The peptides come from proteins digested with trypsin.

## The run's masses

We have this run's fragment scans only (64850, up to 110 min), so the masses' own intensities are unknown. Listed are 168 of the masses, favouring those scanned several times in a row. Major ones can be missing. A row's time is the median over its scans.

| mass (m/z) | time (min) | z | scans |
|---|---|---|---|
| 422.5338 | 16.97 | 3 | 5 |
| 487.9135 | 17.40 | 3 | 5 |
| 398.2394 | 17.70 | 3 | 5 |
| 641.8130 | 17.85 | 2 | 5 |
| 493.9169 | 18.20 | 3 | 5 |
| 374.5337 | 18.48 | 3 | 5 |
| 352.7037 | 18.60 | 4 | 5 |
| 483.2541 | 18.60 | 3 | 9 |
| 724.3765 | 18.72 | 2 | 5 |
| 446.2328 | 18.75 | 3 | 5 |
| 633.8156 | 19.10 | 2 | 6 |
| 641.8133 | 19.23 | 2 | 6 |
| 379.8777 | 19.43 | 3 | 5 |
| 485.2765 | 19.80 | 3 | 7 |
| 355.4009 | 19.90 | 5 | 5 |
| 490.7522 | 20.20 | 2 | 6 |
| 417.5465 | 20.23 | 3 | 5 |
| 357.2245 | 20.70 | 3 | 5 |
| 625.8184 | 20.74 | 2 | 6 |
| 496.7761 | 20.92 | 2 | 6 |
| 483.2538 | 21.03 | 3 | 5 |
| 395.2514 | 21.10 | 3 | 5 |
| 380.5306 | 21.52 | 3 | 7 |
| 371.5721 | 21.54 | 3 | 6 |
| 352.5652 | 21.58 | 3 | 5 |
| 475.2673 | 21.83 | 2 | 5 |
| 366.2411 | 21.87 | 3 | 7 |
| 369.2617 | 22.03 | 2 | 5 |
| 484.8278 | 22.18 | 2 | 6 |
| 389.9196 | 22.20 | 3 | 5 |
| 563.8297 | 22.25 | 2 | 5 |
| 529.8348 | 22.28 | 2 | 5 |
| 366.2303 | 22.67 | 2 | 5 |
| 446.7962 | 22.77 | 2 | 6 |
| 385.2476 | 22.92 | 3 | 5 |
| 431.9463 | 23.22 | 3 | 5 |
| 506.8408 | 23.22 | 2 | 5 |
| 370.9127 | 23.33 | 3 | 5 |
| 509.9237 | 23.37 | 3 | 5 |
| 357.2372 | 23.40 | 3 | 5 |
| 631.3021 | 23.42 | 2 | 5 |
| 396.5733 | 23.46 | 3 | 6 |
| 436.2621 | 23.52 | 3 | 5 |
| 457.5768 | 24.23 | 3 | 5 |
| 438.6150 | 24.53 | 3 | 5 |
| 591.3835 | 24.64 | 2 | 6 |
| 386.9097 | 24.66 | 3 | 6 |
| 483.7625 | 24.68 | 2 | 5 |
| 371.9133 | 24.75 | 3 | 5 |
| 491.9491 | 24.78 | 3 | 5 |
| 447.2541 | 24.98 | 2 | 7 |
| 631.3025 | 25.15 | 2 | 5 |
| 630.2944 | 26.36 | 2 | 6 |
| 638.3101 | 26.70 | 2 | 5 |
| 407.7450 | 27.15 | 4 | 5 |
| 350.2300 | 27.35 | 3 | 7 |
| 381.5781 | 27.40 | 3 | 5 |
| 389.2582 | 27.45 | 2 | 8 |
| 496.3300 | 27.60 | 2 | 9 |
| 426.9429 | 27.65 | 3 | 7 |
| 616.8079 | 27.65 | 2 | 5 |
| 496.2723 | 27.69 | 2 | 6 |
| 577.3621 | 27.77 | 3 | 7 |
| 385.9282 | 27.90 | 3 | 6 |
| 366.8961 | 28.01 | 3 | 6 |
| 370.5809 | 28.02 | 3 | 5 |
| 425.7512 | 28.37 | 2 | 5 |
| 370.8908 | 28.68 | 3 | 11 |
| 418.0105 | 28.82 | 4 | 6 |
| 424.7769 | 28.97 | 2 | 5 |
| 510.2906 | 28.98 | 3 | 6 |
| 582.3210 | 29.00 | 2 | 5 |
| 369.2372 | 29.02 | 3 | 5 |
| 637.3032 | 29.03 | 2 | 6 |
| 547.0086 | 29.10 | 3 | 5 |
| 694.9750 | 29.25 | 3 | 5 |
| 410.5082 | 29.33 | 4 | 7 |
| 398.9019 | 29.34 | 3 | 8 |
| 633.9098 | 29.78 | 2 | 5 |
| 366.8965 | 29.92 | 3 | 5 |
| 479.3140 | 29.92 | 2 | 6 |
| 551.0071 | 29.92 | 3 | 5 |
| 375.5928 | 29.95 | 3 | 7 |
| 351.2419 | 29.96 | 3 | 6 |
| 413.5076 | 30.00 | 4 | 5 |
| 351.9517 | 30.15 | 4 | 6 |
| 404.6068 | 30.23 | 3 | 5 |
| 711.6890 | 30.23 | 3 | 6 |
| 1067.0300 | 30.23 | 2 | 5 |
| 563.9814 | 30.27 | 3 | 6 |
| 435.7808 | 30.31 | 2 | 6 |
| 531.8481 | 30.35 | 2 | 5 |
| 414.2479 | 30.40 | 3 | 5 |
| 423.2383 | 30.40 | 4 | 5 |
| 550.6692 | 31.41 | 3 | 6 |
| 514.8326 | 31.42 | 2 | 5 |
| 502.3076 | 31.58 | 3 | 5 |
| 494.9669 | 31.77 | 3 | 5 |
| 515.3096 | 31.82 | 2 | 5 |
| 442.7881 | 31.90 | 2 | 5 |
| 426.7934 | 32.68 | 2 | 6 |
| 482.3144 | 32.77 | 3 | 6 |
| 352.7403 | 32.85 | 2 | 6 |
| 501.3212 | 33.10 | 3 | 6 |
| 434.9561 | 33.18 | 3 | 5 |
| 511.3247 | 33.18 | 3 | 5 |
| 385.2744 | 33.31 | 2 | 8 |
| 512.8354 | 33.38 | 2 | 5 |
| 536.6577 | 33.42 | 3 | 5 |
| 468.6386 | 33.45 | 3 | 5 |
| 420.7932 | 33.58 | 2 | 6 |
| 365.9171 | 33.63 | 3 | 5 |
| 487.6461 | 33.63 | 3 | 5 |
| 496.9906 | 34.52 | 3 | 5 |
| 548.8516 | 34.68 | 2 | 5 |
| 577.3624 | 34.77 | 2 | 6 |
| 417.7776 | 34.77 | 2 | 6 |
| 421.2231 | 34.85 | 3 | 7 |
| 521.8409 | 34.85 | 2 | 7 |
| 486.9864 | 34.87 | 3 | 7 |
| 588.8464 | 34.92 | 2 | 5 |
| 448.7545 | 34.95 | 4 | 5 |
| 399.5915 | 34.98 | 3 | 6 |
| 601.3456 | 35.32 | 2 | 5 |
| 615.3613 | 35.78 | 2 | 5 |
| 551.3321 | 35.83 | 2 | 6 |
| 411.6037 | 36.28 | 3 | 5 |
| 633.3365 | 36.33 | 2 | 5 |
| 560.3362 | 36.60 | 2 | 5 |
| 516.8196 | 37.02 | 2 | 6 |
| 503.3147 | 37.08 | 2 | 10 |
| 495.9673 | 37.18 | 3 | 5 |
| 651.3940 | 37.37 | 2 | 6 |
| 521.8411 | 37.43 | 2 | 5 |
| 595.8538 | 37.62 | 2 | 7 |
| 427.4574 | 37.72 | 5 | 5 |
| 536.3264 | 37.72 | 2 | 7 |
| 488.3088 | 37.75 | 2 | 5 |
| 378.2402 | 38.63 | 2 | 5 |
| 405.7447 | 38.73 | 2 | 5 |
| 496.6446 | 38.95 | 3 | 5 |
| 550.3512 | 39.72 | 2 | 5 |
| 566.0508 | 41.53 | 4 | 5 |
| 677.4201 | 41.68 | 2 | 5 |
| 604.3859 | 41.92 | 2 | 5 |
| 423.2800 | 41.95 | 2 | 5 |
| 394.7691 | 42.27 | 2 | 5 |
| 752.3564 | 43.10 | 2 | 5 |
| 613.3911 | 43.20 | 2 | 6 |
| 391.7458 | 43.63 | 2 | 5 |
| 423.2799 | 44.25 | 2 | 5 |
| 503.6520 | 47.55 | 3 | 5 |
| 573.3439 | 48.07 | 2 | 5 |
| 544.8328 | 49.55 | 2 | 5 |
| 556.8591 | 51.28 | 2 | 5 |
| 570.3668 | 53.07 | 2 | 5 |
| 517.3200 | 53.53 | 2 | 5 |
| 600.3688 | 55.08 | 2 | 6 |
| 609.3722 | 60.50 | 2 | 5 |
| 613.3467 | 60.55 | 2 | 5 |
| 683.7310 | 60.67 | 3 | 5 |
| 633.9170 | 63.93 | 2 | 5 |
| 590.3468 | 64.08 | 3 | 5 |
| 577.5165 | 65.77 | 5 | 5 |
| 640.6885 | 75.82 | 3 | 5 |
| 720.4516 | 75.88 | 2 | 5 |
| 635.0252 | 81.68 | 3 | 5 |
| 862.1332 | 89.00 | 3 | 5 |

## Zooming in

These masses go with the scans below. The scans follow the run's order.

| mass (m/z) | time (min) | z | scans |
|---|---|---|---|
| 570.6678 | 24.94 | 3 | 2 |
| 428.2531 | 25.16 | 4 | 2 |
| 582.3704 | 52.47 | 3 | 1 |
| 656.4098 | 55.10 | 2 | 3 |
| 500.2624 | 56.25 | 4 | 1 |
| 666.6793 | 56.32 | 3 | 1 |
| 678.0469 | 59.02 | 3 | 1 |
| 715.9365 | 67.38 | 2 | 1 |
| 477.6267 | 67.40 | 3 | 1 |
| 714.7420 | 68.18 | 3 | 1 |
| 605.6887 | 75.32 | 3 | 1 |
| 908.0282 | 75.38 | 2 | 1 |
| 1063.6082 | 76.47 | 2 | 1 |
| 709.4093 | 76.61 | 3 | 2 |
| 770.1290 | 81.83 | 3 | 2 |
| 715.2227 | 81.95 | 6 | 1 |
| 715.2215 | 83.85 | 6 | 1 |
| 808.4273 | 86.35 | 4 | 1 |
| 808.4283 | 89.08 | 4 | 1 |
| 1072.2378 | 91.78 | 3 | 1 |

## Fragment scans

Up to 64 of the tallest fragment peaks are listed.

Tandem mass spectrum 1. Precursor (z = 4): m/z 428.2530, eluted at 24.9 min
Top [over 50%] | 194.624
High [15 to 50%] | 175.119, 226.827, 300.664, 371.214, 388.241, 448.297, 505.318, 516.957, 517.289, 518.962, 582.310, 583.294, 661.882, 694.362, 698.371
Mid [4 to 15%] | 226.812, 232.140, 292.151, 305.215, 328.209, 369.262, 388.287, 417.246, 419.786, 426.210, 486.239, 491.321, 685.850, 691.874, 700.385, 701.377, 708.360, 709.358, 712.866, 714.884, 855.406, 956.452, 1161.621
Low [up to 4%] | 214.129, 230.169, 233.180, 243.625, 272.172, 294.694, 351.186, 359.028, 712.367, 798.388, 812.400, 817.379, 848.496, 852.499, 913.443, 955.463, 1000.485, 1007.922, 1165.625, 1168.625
What it could be:
  [+304.2071]-K[+304.2071]TGNTPDGRR (99%)
Ions assigned: 194.624 -> y3 2+ | 175.119 -> y1 | 505.318 -> b4 2+ | 448.297 -> b3 2+ | 583.294 -> y5-NH3 | 388.241 -> y3 | 582.310 -> y5-H2O | 371.214 -> y3-NH3 | 661.882 -> b7 2+ | 300.664 -> y5 2+ | 369.262 -> b1 2+ | 486.239 -> y4-NH3 | 419.786 -> b2 2+ | 956.452 -> y9-NH3 | 305.215 -> tag ion | 426.210 -> internal-PDGR | 855.406 -> y8-NH3 | 292.151 -> y5-NH3 2+ | 351.186 -> y6 2+ | 243.625 -> y4-NH3 2+ | 214.129 -> internal-GR | 798.388 -> y7-NH3 | 955.463 -> y9-H2O

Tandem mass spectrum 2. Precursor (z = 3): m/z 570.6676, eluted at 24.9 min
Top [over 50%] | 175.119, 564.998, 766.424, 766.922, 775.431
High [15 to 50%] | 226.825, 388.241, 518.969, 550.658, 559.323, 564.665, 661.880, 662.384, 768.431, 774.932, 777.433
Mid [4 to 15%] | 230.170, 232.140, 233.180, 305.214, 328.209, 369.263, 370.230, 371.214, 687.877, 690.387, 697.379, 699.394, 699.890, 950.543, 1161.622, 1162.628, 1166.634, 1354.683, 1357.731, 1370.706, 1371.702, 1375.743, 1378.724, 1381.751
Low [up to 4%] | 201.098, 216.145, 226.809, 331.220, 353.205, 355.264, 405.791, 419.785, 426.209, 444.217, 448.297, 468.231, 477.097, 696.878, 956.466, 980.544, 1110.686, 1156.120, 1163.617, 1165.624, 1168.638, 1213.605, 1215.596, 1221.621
Same neutral mass as scan 1, at another charge and at about the same time. Shared peaks include that scan's b1 2+, b2 2+, b3 2+, b7 2+, y1 and y3.
What it could be:
  [+304.2071]-K[+304.2071]TGNTPDGRR (99%)
Ions assigned: 564.998 -> prec-NH3 3+ | 175.119 -> y1 | 564.665 -> prec-H2O 3+ | 388.241 -> y3 | 662.384 -> b7 2+ isotope | 661.880 -> b7 2+ | 371.214 -> y3-NH3 | 369.263 -> b1 2+ | 690.387 -> b8 2+ | 305.214 -> tag ion | 370.230 -> y3-H2O | 419.785 -> b2 2+ | 448.297 -> b3 2+ | 426.209 -> internal-PDGR | 331.220 -> y2 | 1110.686 -> b5

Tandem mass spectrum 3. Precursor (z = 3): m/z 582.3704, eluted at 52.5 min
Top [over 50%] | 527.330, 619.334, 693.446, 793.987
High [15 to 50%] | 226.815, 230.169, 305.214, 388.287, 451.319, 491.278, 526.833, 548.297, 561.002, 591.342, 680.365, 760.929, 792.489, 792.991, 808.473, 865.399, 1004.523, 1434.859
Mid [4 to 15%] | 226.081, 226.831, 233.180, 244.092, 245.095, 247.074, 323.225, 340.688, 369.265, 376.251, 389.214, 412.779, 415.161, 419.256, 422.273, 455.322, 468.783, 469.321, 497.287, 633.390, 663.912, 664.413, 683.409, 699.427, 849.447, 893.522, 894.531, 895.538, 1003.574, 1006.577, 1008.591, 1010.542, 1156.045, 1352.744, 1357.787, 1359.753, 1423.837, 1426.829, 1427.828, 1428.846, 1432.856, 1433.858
What it could be:
  [+304.2071]-K[+304.2071]ISDIEK[+304.2071] (20%)
  [+304.2071]-K[+304.2071]LSDIEK[+304.2071] (20%)
The I/L forms fit the peaks equally well.
Ions assigned, taking the likeliest candidate: 693.446 -> y3 | 451.319 -> y1 | 526.833 -> b4 2+ | 305.214 -> tag ion | 808.473 -> y4 | 1008.591 -> y6 | 469.321 -> b3 2+ | 369.265 -> b1 2+

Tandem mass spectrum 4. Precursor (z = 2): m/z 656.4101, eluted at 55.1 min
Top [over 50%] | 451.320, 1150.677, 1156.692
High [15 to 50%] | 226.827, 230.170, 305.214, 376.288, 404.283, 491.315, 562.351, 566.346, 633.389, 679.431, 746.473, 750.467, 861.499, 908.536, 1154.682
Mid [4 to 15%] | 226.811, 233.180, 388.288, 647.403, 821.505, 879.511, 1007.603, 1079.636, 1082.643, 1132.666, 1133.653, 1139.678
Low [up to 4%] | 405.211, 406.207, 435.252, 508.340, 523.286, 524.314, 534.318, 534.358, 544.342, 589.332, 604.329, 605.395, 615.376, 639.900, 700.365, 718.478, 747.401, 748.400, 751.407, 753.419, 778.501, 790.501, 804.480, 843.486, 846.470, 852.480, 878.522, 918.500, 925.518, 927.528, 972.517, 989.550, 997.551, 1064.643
What it could be:
  [+304.2071]-VSAALDK[+304.2071] (99%)
Ions assigned: 451.320 -> y1 | 404.283 -> b1 | 861.499 -> b6 | 908.536 -> y6 | 633.389 -> b4 | 566.346 -> y2 | 746.473 -> b5 | 562.351 -> b3 | 679.431 -> y3 | 305.214 -> tag ion | 376.288 -> a1 | 491.315 -> b2 | 750.467 -> y4 | 821.505 -> y5 | 647.403 -> prec-H2O 2+ | 544.342 -> b3-H2O | 605.395 -> a4 | 534.358 -> a3 | 718.478 -> a5 | 615.376 -> b4-H2O | 804.480 -> y5-NH3 | 843.486 -> b6-H2O

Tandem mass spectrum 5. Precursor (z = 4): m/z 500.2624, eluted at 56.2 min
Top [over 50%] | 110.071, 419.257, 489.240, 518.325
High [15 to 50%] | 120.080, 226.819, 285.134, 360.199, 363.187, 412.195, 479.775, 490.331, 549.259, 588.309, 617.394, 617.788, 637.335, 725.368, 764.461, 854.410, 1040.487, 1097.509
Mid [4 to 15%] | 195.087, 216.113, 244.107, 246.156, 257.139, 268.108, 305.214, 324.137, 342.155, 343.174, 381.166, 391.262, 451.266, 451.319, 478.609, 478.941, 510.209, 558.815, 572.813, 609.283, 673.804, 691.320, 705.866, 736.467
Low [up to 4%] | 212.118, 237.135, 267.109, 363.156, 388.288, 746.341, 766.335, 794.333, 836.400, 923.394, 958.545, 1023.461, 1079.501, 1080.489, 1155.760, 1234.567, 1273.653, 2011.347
What it could be:
  [+304.2071]-NVVFHGWEHVENAR (99%)
Ions assigned: 518.325 -> b2 | 419.257 -> b1 | 110.071 -> immonium H | 489.240 -> y4 | 1097.509 -> y9 | 588.309 -> y5 | 617.394 -> b3 | 617.788 -> y10 2+ | 725.368 -> y6 | 637.335 -> b8 2+ | 490.331 -> a2 | 285.134 -> internal-FH | 854.410 -> y7 | 764.461 -> b4 | 549.259 -> y9 2+ | 120.080 -> immonium F | 360.199 -> y3 | 363.187 -> y6 2+ | 412.195 -> y10 3+ | 479.775 -> b6 2+ | 1040.487 -> y8 | 510.209 -> internal-HGWE | 195.087 -> internal-HG | 572.813 -> b7 2+ | 451.266 -> b5 2+ | 305.214 -> tag ion | 691.320 -> y11 2+ | 257.139 -> internal-FH-CO | 342.155 -> internal-FHG | 343.174 -> y3-NH3 | 244.107 -> internal-GW | 216.113 -> internal-GW-CO | 381.166 -> internal-HGW | 391.262 -> a1 | 705.866 -> b9 2+ | 736.467 -> a4 | 246.156 -> y2 | 237.135 -> internal-HV | 836.400 -> y7-H2O | 267.109 -> internal-EH | 1079.501 -> y9-H2O | 1080.489 -> y9-NH3 | 1234.567 -> y10 | 1023.461 -> y8-NH3 | 958.545 -> b6 | 1273.653 -> b8

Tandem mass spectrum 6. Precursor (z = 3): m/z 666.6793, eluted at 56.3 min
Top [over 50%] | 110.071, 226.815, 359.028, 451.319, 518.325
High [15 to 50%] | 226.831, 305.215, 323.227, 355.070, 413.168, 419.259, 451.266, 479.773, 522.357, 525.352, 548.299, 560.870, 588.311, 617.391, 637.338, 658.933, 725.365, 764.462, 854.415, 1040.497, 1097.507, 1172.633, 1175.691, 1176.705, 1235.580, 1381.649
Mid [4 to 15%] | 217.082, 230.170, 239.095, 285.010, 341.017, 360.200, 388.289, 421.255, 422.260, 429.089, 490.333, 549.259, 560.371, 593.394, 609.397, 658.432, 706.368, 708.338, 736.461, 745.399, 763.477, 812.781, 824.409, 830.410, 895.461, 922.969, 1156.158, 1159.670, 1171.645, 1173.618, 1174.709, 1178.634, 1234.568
The same neutral mass as scan 5, at another charge and at about the same time. Shared peaks include scan 5's y3, y5, y6, y7, y8, y9, y9 2+ and y10.
What it could be:
  [+304.2071]-NVVFHGWEHVENAR (99%)
Ions assigned: 110.071 -> immonium H | 518.325 -> b2 | 1097.507 -> y9 | 617.391 -> b3 | 764.462 -> b4 | 725.365 -> y6 | 479.773 -> b6 2+ | 854.415 -> y7 | 637.338 -> b8 2+ | 419.259 -> b1 | 1040.497 -> y8 | 305.215 -> tag ion | 451.266 -> b5 2+ | 1381.649 -> y11 | 588.311 -> y5 | 490.333 -> a2 | 549.259 -> y9 2+ | 1234.568 -> y10 | 360.200 -> y3 | 708.338 -> y6-NH3

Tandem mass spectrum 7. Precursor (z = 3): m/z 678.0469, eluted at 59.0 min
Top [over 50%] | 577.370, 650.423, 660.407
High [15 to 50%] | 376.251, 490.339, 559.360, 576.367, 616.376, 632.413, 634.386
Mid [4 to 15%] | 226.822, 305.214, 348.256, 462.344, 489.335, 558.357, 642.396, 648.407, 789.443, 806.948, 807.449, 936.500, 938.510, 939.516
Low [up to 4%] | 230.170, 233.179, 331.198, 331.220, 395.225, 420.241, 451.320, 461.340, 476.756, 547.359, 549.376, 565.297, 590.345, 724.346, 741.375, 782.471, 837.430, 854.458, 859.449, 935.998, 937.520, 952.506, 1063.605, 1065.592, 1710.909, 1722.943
What it could be:
  [+304.2071]-DIGAQYIIIGHSERR (90%)
Ions assigned: 789.443 -> b5 | 807.449 -> y14 2+ isotope | 806.948 -> y14 2+ | 305.214 -> tag ion | 952.506 -> b6 | 420.241 -> b1 | 590.345 -> b3 | 837.430 -> y7-NH3 | 724.346 -> y6-NH3 | 331.220 -> y2 | 854.458 -> y7 | 741.375 -> y6 | 1065.592 -> b7 | 1063.605 -> y9-NH3

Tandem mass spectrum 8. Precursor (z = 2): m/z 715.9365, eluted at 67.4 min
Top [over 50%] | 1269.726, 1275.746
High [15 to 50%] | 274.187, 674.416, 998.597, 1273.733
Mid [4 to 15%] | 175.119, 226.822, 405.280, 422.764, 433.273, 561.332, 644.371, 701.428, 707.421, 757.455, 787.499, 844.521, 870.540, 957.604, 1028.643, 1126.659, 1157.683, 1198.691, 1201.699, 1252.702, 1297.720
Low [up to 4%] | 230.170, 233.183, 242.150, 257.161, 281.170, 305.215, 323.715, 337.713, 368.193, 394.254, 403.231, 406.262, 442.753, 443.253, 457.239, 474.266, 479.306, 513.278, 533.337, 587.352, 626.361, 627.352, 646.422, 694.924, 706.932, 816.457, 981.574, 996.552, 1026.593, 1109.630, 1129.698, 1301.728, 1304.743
What it could be:
  [+304.2071]-QQIIGLAEVR (99%)
Ions assigned: 274.187 -> y2 | 674.416 -> b3 | 998.597 -> y9 | 433.273 -> b1 | 561.332 -> b2 | 844.521 -> b5 | 787.499 -> b4 | 1157.683 -> b8 | 175.119 -> y1 | 757.455 -> y7 | 644.371 -> y6 | 707.421 -> prec-NH3 2+ | 870.540 -> y8 | 957.604 -> b6 | 1028.643 -> b7 | 405.280 -> a1 | 646.422 -> a3 | 257.161 -> y2-NH3 | 305.215 -> tag ion | 474.266 -> y4 | 706.932 -> prec-H2O 2+ | 533.337 -> a2 | 981.574 -> y9-NH3 | 403.231 -> y3 | 626.361 -> y6-H2O | 627.352 -> y6-NH3 | 242.150 -> internal-QI | 457.239 -> y4-NH3 | 587.352 -> y5

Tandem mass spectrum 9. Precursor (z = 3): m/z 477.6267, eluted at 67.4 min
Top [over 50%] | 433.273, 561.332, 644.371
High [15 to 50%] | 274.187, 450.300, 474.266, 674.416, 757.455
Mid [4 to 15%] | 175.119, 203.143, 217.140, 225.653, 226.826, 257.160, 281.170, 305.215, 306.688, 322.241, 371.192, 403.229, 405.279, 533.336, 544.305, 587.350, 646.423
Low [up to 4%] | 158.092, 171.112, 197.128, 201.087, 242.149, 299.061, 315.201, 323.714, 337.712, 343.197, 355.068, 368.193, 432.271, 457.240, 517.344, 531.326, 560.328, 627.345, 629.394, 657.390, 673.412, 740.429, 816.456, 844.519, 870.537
The same neutral mass as scan 8, in a different charge state and at about the same time. Recurring here: scan 8's y1, y2, y3, y4, y5, y6, y7 and y8.
What it could be:
  [+304.2071]-QQIIGLAEVR (99%)
Ions assigned: 561.332 -> b2 | 644.371 -> y6 | 433.273 -> b1 | 757.455 -> y7 | 674.416 -> b3 | 274.187 -> y2 | 474.266 -> y4 | 533.336 -> a2 | 587.350 -> y5 | 175.119 -> y1 | 305.215 -> tag ion | 646.423 -> a3 | 257.160 -> y2-NH3 | 371.192 -> internal-GLAE | 403.229 -> y3 | 405.279 -> a1 | 544.305 -> b2-NH3 | 844.519 -> b5 | 242.149 -> internal-QI | 870.537 -> y8 | 171.112 -> internal-IG | 158.092 -> y1-NH3 | 201.087 -> internal-AE | 627.345 -> y6-NH3 | 457.240 -> y4-NH3 | 740.429 -> y7-NH3 | 657.390 -> b3-NH3

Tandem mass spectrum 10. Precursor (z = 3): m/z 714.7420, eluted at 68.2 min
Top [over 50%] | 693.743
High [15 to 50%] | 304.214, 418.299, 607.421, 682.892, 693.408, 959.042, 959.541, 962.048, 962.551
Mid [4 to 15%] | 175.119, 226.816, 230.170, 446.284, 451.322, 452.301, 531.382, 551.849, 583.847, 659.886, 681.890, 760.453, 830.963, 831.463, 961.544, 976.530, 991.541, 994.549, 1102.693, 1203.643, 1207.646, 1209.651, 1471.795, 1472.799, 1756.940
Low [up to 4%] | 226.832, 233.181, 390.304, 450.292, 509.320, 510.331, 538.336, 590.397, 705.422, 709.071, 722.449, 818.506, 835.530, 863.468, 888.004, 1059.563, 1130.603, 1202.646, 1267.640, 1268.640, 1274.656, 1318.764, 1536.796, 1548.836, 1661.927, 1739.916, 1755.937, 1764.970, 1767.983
What it could be:
  [+304.2071]-LLNDTDM[+15.9949]AIIDK[+304.2071]R (99%)
Ions assigned: 693.743 -> prec-CH4SO 3+ isotope | 693.408 -> prec-CH4SO 3+ | 304.214 -> y2 2+ | 418.299 -> b1 | 607.421 -> y2 | 976.530 -> b6 | 760.453 -> b4 | 551.849 -> y7-CH4SO 2+ | 531.382 -> b2 | 175.119 -> y1 | 1472.799 -> b11-CH4SO isotope | 583.847 -> y7 2+ | 1471.795 -> b11-CH4SO | 1102.693 -> y7-CH4SO | 390.304 -> a1 | 722.449 -> y3 | 705.422 -> y3-NH3 | 709.071 -> prec-NH3 3+ | 510.331 -> y6 2+ | 818.506 -> y4-NH3 | 1130.603 -> b8-CH4SO | 835.530 -> y4 | 1059.563 -> b7-CH4SO | 1318.764 -> y9-CH4SO | 590.397 -> y2-NH3

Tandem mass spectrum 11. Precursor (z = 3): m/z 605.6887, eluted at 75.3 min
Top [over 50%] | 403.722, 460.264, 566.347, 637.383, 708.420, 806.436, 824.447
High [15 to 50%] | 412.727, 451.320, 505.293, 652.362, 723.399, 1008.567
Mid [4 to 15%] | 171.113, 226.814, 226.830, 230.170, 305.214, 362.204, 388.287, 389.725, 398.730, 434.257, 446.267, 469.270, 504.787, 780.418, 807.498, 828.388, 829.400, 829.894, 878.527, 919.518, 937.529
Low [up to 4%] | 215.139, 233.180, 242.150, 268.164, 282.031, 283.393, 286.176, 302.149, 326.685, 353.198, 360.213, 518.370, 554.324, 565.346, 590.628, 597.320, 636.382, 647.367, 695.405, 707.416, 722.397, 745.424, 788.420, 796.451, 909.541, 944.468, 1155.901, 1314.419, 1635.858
What it could be:
  [+304.2071]-EAFATIAVAADK[+304.2071] (99%)
Ions assigned: 824.447 -> b5 | 806.436 -> b5-H2O | 637.383 -> y3 | 566.347 -> y2 | 708.420 -> y4 | 723.399 -> b4 | 451.320 -> y1 | 652.362 -> b3 | 505.293 -> b2 | 1008.567 -> b7 | 937.529 -> b6 | 878.527 -> y6 | 171.113 -> internal-AV | 434.257 -> b1 | 305.214 -> tag ion | 919.518 -> b6-H2O | 647.367 -> y10-NH3 2+ | 242.150 -> internal-AVA | 796.451 -> a5 | 215.139 -> internal-TI | 695.405 -> a4 | 286.176 -> internal-ATI | 909.541 -> a6 | 268.164 -> internal-ATI-H2O

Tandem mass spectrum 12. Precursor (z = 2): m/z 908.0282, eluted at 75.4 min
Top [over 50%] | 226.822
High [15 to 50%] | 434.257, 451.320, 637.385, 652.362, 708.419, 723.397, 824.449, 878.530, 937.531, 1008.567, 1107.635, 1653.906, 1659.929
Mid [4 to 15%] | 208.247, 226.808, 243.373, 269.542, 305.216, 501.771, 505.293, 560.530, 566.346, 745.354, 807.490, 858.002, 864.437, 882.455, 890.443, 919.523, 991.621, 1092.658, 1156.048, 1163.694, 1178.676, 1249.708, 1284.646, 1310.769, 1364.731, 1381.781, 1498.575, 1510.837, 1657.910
Same neutral mass as scan 11, in a different charge state and at about the same time. Shared peaks include scan 11's b5, b6, b7, y1, y2, y3, y4 and y6.
What it could be:
  [+304.2071]-EAFATIAVAADK[+304.2071] (99%)
Ions assigned: 1008.567 -> b7 | 451.320 -> y1 | 723.397 -> b4 | 708.419 -> y4 | 824.449 -> b5 | 434.257 -> b1 | 1107.635 -> b8 | 878.530 -> y6 | 637.385 -> y3 | 652.362 -> b3 | 937.531 -> b6 | 807.490 -> y5 | 1178.676 -> b9 | 505.293 -> b2 | 566.346 -> y2 | 1364.731 -> b11 | 919.523 -> b6-H2O | 1310.769 -> y10 | 1092.658 -> y8 | 1163.694 -> y9 | 991.621 -> y7 | 305.216 -> tag ion | 1249.708 -> b10

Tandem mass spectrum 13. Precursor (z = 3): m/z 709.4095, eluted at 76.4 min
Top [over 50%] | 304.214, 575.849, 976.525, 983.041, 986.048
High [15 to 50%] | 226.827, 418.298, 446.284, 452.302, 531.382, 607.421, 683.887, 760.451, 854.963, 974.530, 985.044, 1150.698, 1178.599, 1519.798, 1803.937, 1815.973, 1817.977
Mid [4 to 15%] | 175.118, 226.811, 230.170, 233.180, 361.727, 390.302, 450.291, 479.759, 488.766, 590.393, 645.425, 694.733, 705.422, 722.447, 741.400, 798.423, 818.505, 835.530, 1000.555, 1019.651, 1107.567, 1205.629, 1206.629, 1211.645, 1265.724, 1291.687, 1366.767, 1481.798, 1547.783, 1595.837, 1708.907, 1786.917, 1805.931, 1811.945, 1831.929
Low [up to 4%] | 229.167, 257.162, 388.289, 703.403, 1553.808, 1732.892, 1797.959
Compared with scan 10, the neutral mass is about 16.00 Da lighter. The peaks in common include that scan's b2, b4, b6, y1, y2, y2 2+, y3 and y4. Shifted by that mass, divided by the ion's charge: scan 10's y7 2+ to 575.849.
What it could be:
  [+304.2071]-LLNDTDMAIIDK[+304.2071]R (99%)
Ions assigned: 304.214 -> y2 2+ | 575.849 -> y7 2+ | 976.525 -> b6 | 607.421 -> y2 | 418.298 -> b1 | 854.963 -> y12 2+ | 760.451 -> b4 | 683.887 -> y9 2+ | 1519.798 -> b11 | 531.382 -> b2 | 1178.599 -> b8 | 1150.698 -> y7 | 1595.837 -> y11 | 175.118 -> y1 | 1019.651 -> y6 | 1708.907 -> y12 | 645.425 -> b3 | 1291.687 -> b9 | 835.530 -> y4 | 1366.767 -> y9 | 705.422 -> y3-NH3 | 798.423 -> y11 2+ | 1107.567 -> b7 | 722.447 -> y3 | 390.302 -> a1 | 1481.798 -> y10 | 1265.724 -> y8 | 590.393 -> y2-NH3 | 818.505 -> y4-NH3 | 361.727 -> y3 2+ | 741.400 -> y10 2+ | 703.403 -> prec-H2O 3+

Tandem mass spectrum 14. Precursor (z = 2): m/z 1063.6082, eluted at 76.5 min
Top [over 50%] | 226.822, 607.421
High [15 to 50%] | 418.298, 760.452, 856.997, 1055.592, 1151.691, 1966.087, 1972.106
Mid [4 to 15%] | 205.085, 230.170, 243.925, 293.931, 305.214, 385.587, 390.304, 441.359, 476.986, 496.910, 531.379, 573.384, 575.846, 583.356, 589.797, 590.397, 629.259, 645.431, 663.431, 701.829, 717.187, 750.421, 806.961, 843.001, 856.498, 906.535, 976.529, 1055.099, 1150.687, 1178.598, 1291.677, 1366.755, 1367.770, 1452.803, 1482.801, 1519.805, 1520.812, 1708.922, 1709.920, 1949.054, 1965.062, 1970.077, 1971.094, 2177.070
Same neutral mass as scan 13, in a different charge state and at about the same time. The peaks in common include scan 13's b8, b9, b11, y2, y7, y7 2+, y9 and y12.
What it could be:
  [+304.2071]-LLNDTDMAIIDK[+304.2071]R (99%)
Ions assigned: 607.421 -> y2 | 418.298 -> b1 | 760.452 -> b4 | 976.529 -> b6 | 1520.812 -> b11 isotope | 390.304 -> a1 | 1291.677 -> b9 | 1055.099 -> prec-NH3 2+ | 531.379 -> b2 | 1150.687 -> y7 | 645.431 -> b3 | 1519.805 -> b11 | 1178.598 -> b8 | 1708.922 -> y12 | 305.214 -> tag ion | 1366.755 -> y9 | 590.397 -> y2-NH3 | 575.846 -> y7 2+

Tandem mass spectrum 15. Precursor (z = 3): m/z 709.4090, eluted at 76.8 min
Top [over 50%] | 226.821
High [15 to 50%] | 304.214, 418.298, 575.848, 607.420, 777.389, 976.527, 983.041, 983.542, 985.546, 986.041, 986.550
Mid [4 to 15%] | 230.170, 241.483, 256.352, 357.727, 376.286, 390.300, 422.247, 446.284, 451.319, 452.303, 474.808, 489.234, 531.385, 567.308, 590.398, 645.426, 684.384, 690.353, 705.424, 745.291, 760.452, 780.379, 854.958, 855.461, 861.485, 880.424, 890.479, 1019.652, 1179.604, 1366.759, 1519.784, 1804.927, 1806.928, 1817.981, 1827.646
Same precursor as scan 13 and at about the same time. The peaks in common include that scan's b6, b11, y2, y2 2+, y6, y7 2+, y9 and y12 2+.
What it could be:
  [+304.2071]-LLNDTDMAIIDK[+304.2071]R (99%)
Ions assigned: 304.214 -> y2 2+ | 976.527 -> b6 | 575.848 -> y7 2+ | 418.298 -> b1 | 607.420 -> y2 | 760.452 -> b4 | 531.385 -> b2 | 1019.652 -> y6 | 1519.784 -> b11 | 861.485 -> b5 | 645.426 -> b3 | 1366.759 -> y9 | 705.424 -> y3-NH3 | 854.958 -> y12 2+ | 390.300 -> a1 | 590.398 -> y2-NH3 | 474.808 -> y5 2+

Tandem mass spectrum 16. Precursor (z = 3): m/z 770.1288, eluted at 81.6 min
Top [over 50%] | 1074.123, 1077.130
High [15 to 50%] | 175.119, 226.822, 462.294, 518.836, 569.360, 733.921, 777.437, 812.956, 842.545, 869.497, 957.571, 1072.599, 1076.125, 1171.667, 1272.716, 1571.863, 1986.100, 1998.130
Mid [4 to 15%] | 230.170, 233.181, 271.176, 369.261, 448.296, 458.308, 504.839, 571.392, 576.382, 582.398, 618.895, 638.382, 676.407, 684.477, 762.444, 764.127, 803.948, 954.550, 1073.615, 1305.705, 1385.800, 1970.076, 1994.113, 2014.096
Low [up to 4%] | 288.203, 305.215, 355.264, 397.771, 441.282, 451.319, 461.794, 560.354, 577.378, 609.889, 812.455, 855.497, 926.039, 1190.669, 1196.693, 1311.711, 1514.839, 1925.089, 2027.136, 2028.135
What it could be:
  [+304.2071]-K[+304.2071]GELTVDDSAIIGIIR (99%)
Ions assigned: 842.545 -> y8 | 957.571 -> y9 | 812.956 -> b10 2+ | 1072.599 -> y10 | 569.360 -> b5 2+ | 462.294 -> b3 2+ | 1571.863 -> y15 | 733.921 -> b8 2+ | 1272.716 -> y12 | 869.497 -> b11 2+ | 518.836 -> b4 2+ | 175.119 -> y1 | 1171.667 -> y11 | 777.437 -> b9 2+ | 676.407 -> b7 2+ | 1385.800 -> y13 | 764.127 -> prec-H2O 3+ | 458.308 -> y4 | 618.895 -> b6 2+ | 803.948 -> b10-H2O 2+ | 571.392 -> y5 | 954.550 -> b13 2+ | 369.261 -> b1 2+ | 684.477 -> y6 | 271.176 -> y2-NH3 | 560.354 -> b5-H2O 2+ | 305.215 -> tag ion | 609.889 -> b6-H2O 2+ | 288.203 -> y2 | 926.039 -> b12 2+ | 1514.839 -> y14 | 441.282 -> y4-NH3 | 397.771 -> b2 2+

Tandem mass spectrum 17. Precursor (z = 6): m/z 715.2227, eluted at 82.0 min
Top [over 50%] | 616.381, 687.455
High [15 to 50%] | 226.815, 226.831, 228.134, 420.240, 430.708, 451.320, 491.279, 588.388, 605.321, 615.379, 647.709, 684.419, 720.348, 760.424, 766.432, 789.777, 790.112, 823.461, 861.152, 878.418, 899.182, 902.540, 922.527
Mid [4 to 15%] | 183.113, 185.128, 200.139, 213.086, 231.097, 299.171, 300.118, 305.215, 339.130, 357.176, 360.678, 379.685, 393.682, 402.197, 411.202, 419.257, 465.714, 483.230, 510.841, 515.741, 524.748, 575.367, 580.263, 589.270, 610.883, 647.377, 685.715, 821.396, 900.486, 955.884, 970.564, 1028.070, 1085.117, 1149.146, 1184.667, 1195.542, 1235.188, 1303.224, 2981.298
What it could be:
  [+304.2071]-DANDTGSTEVQVALLTAQIN[+0.9840]HLQGHFAEHK[+304.2071]K[+304.2071] (80%)
  [+304.2071]-DANDTGSTEVQVALLTAQINHLQ[+0.9840]GHFAEHK[+304.2071]K[+304.2071] (5%)
Same sequence; the site is what is uncertain.
Ions assigned, taking the likeliest candidate: 823.461 -> y16 3+ | 720.348 -> b4 | 790.112 -> y15 3+ isotope | 605.321 -> b3 | 420.240 -> b1 | 861.152 -> y17 3+ | 647.709 -> y11 3+ isotope | 922.527 -> y19 3+ | 451.320 -> y1 | 491.279 -> b2 | 789.777 -> y15 3+ | 878.418 -> b6 | 684.419 -> y6 2+ | 647.377 -> y11 3+ | 821.396 -> b5 | 1028.070 -> y12 2+ | 685.715 -> y12 3+ | 610.883 -> y5 2+ | 510.841 -> y3 2+ | 970.564 -> y11 2+ | 299.171 -> internal-QVA | 305.215 -> tag ion | 575.367 -> y4 2+ | 1195.542 -> b9 | 357.176 -> internal-EVQ

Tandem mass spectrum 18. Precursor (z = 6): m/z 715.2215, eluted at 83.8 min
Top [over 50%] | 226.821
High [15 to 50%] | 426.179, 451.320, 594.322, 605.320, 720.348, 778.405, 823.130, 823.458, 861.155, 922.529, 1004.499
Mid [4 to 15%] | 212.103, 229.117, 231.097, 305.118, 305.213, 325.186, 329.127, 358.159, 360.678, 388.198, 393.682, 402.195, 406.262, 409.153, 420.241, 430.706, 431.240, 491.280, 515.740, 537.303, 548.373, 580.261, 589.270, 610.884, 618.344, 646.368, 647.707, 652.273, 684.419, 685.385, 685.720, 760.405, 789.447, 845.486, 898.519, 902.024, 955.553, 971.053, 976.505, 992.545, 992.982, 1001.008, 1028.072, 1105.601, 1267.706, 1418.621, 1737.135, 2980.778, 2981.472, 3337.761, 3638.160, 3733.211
What it could be:
  [+304.2071]-DANDTGSTEVQVALLTAQIN[+0.9840]HLQGHFAEHK[+304.2071]K[+304.2071] (70%)
Ions assigned: 451.320 -> y1 | 823.458 -> y16 3+ | 720.348 -> b4 | 605.320 -> b3 | 861.155 -> y17 3+ | 922.529 -> y19 3+ | 420.241 -> b1 | 491.280 -> b2 | 685.720 -> y12 3+ | 684.419 -> y6 2+ | 845.486 -> y9 2+ | 610.884 -> y5 2+ | 1028.072 -> y12 2+ | 305.213 -> tag ion | 902.024 -> y10 2+ | 955.553 -> y20 3+

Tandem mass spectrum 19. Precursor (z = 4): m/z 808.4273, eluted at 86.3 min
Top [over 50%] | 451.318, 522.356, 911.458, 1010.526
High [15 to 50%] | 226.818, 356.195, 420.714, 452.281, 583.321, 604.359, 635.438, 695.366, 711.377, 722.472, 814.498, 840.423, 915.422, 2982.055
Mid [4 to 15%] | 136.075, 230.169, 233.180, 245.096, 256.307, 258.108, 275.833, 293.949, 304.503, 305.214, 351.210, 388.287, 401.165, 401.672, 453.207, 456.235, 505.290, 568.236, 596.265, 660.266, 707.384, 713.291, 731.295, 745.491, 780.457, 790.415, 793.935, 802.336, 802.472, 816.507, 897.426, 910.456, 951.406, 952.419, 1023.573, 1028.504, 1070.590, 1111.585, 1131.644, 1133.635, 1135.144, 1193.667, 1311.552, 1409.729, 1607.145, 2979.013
What it could be:
  [+304.2071]-FMQEAVPEGTGAM[+15.9949]AAIIGLDDASIAK[+304.2071] (90%)
Ions assigned: 522.356 -> y2 | 1010.526 -> b6 | 911.458 -> b5 | 451.318 -> y1 | 840.423 -> b4 | 722.472 -> y4 | 711.377 -> b3 | 635.438 -> y3 | 583.321 -> b2 | 452.281 -> b1 | 1193.667 -> y9 | 401.165 -> internal-GLDD | 258.108 -> internal-QE | 305.214 -> tag ion

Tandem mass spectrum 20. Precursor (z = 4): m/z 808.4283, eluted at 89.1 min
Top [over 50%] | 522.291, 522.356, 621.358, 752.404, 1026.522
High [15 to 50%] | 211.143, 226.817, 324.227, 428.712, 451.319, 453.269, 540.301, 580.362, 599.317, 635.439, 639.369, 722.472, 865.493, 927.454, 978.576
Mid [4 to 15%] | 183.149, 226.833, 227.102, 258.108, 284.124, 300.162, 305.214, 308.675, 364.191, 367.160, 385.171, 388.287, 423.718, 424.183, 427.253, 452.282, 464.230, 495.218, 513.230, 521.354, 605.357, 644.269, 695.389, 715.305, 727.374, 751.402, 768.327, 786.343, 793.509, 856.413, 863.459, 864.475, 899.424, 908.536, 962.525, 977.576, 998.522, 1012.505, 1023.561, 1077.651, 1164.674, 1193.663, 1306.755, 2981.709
The same precursor as scan 19, but 3 min later. A modification may sit on another residue here, which would move the fragments between the two sites. Recurring here: that scan's b1, y1, y2, y3, y4 and y9.
What it could be:
  [+304.2071]-FM[+15.9949]QEAVPEGTGAMAAIIGLDDASIAK[+304.2071] (99%)
Ions assigned: 522.356 -> y2 | 1026.522 -> b6 | 927.454 -> b5 | 451.319 -> y1 | 599.317 -> b2 | 722.472 -> y4 | 635.439 -> y3 | 452.282 -> b1 | 962.525 -> b6-CH4SO | 513.230 -> internal-PEGTGA | 727.374 -> b3 | 863.459 -> b5-CH4SO | 856.413 -> b4 | 1193.663 -> y9 | 1306.755 -> y10 | 998.522 -> a6 | 1023.561 -> y7 | 793.509 -> y5 | 305.214 -> tag ion | 385.171 -> internal-PEGT | 284.124 -> internal-PEG | 908.536 -> y6

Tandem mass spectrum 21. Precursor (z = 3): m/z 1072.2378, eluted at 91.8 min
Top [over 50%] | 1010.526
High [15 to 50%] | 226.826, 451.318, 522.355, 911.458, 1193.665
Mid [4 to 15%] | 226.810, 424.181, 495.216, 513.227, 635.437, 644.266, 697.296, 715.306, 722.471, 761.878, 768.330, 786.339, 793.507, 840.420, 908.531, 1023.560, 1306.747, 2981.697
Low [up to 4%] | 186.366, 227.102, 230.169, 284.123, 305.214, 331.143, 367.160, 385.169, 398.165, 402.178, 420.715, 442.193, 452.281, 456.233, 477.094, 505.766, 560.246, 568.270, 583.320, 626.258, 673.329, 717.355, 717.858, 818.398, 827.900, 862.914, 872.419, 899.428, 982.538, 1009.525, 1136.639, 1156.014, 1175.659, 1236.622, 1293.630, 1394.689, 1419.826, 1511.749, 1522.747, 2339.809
Against scan 19, the neutral mass is about 15.99 Da lighter. The peaks in common include that scan's b4, b5, b6, y1, y2, y3, y4 and y9.
What it could be:
  [+304.2071]-FMQEAVPEGTGAMAAIIGLDDASIAK[+304.2071] (99%)
Ions assigned: 1010.526 -> b6 | 522.355 -> y2 | 911.458 -> b5 | 451.318 -> y1 | 1193.665 -> y9 | 513.227 -> internal-PEGTGA | 722.471 -> y4 | 635.437 -> y3 | 1023.560 -> y7 | 1306.747 -> y10 | 793.507 -> y5 | 840.420 -> b4 | 908.531 -> y6 | 1236.622 -> b8 | 583.320 -> b2 | 1136.639 -> y8 | 452.281 -> b1 | 385.169 -> internal-PEGT | 284.123 -> internal-PEG | 442.193 -> internal-PEGTG | 1175.659 -> y9-H2O | 1394.689 -> b10 | 331.143 -> internal-GAMA | 305.214 -> tag ion | 227.102 -> internal-PE | 1522.747 -> b12 | 1419.826 -> y11 | 1293.630 -> b9

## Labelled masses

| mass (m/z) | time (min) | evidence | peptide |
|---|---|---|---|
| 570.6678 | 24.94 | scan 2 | [+304.2071]-K[+304.2071]TGNTPDGRR |
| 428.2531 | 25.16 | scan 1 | [+304.2071]-K[+304.2071]TGNTPDGRR |
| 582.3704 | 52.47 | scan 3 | [+304.2071]-K[+304.2071]ISDIEK[+304.2071] (only a guess) |
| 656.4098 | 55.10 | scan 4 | [+304.2071]-VSAALDK[+304.2071] |
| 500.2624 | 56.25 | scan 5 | [+304.2071]-NVVFHGWEHVENAR |
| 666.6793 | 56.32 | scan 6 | [+304.2071]-NVVFHGWEHVENAR |
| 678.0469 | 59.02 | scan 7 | [+304.2071]-DIGAQYIIIGHSERR |
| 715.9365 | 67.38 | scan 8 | [+304.2071]-QQIIGLAEVR |
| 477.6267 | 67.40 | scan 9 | [+304.2071]-QQIIGLAEVR |
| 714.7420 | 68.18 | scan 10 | [+304.2071]-LLNDTDM[+15.9949]AIIDK[+304.2071]R |
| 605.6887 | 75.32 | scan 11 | [+304.2071]-EAFATIAVAADK[+304.2071] |
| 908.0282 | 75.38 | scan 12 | [+304.2071]-EAFATIAVAADK[+304.2071] |
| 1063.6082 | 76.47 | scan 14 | [+304.2071]-LLNDTDMAIIDK[+304.2071]R |
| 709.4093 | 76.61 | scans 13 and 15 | [+304.2071]-LLNDTDMAIIDK[+304.2071]R |
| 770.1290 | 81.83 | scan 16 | [+304.2071]-K[+304.2071]GELTVDDSAIIGIIR |
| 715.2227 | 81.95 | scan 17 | [+304.2071]-DANDTGSTEVQVALLTAQIN[+0.9840]HLQGHFAEHK[+304.2071]K[+304.2071] (site uncertain) |
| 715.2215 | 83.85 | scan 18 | [+304.2071]-DANDTGSTEVQVALLTAQIN[+0.9840]HLQGHFAEHK[+304.2071]K[+304.2071] (uncertain) |
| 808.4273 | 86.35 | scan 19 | [+304.2071]-FMQEAVPEGTGAM[+15.9949]AAIIGLDDASIAK[+304.2071] |
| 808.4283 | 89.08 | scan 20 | [+304.2071]-FM[+15.9949]QEAVPEGTGAMAAIIGLDDASIAK[+304.2071] |
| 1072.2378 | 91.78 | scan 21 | [+304.2071]-FMQEAVPEGTGAMAAIIGLDDASIAK[+304.2071] |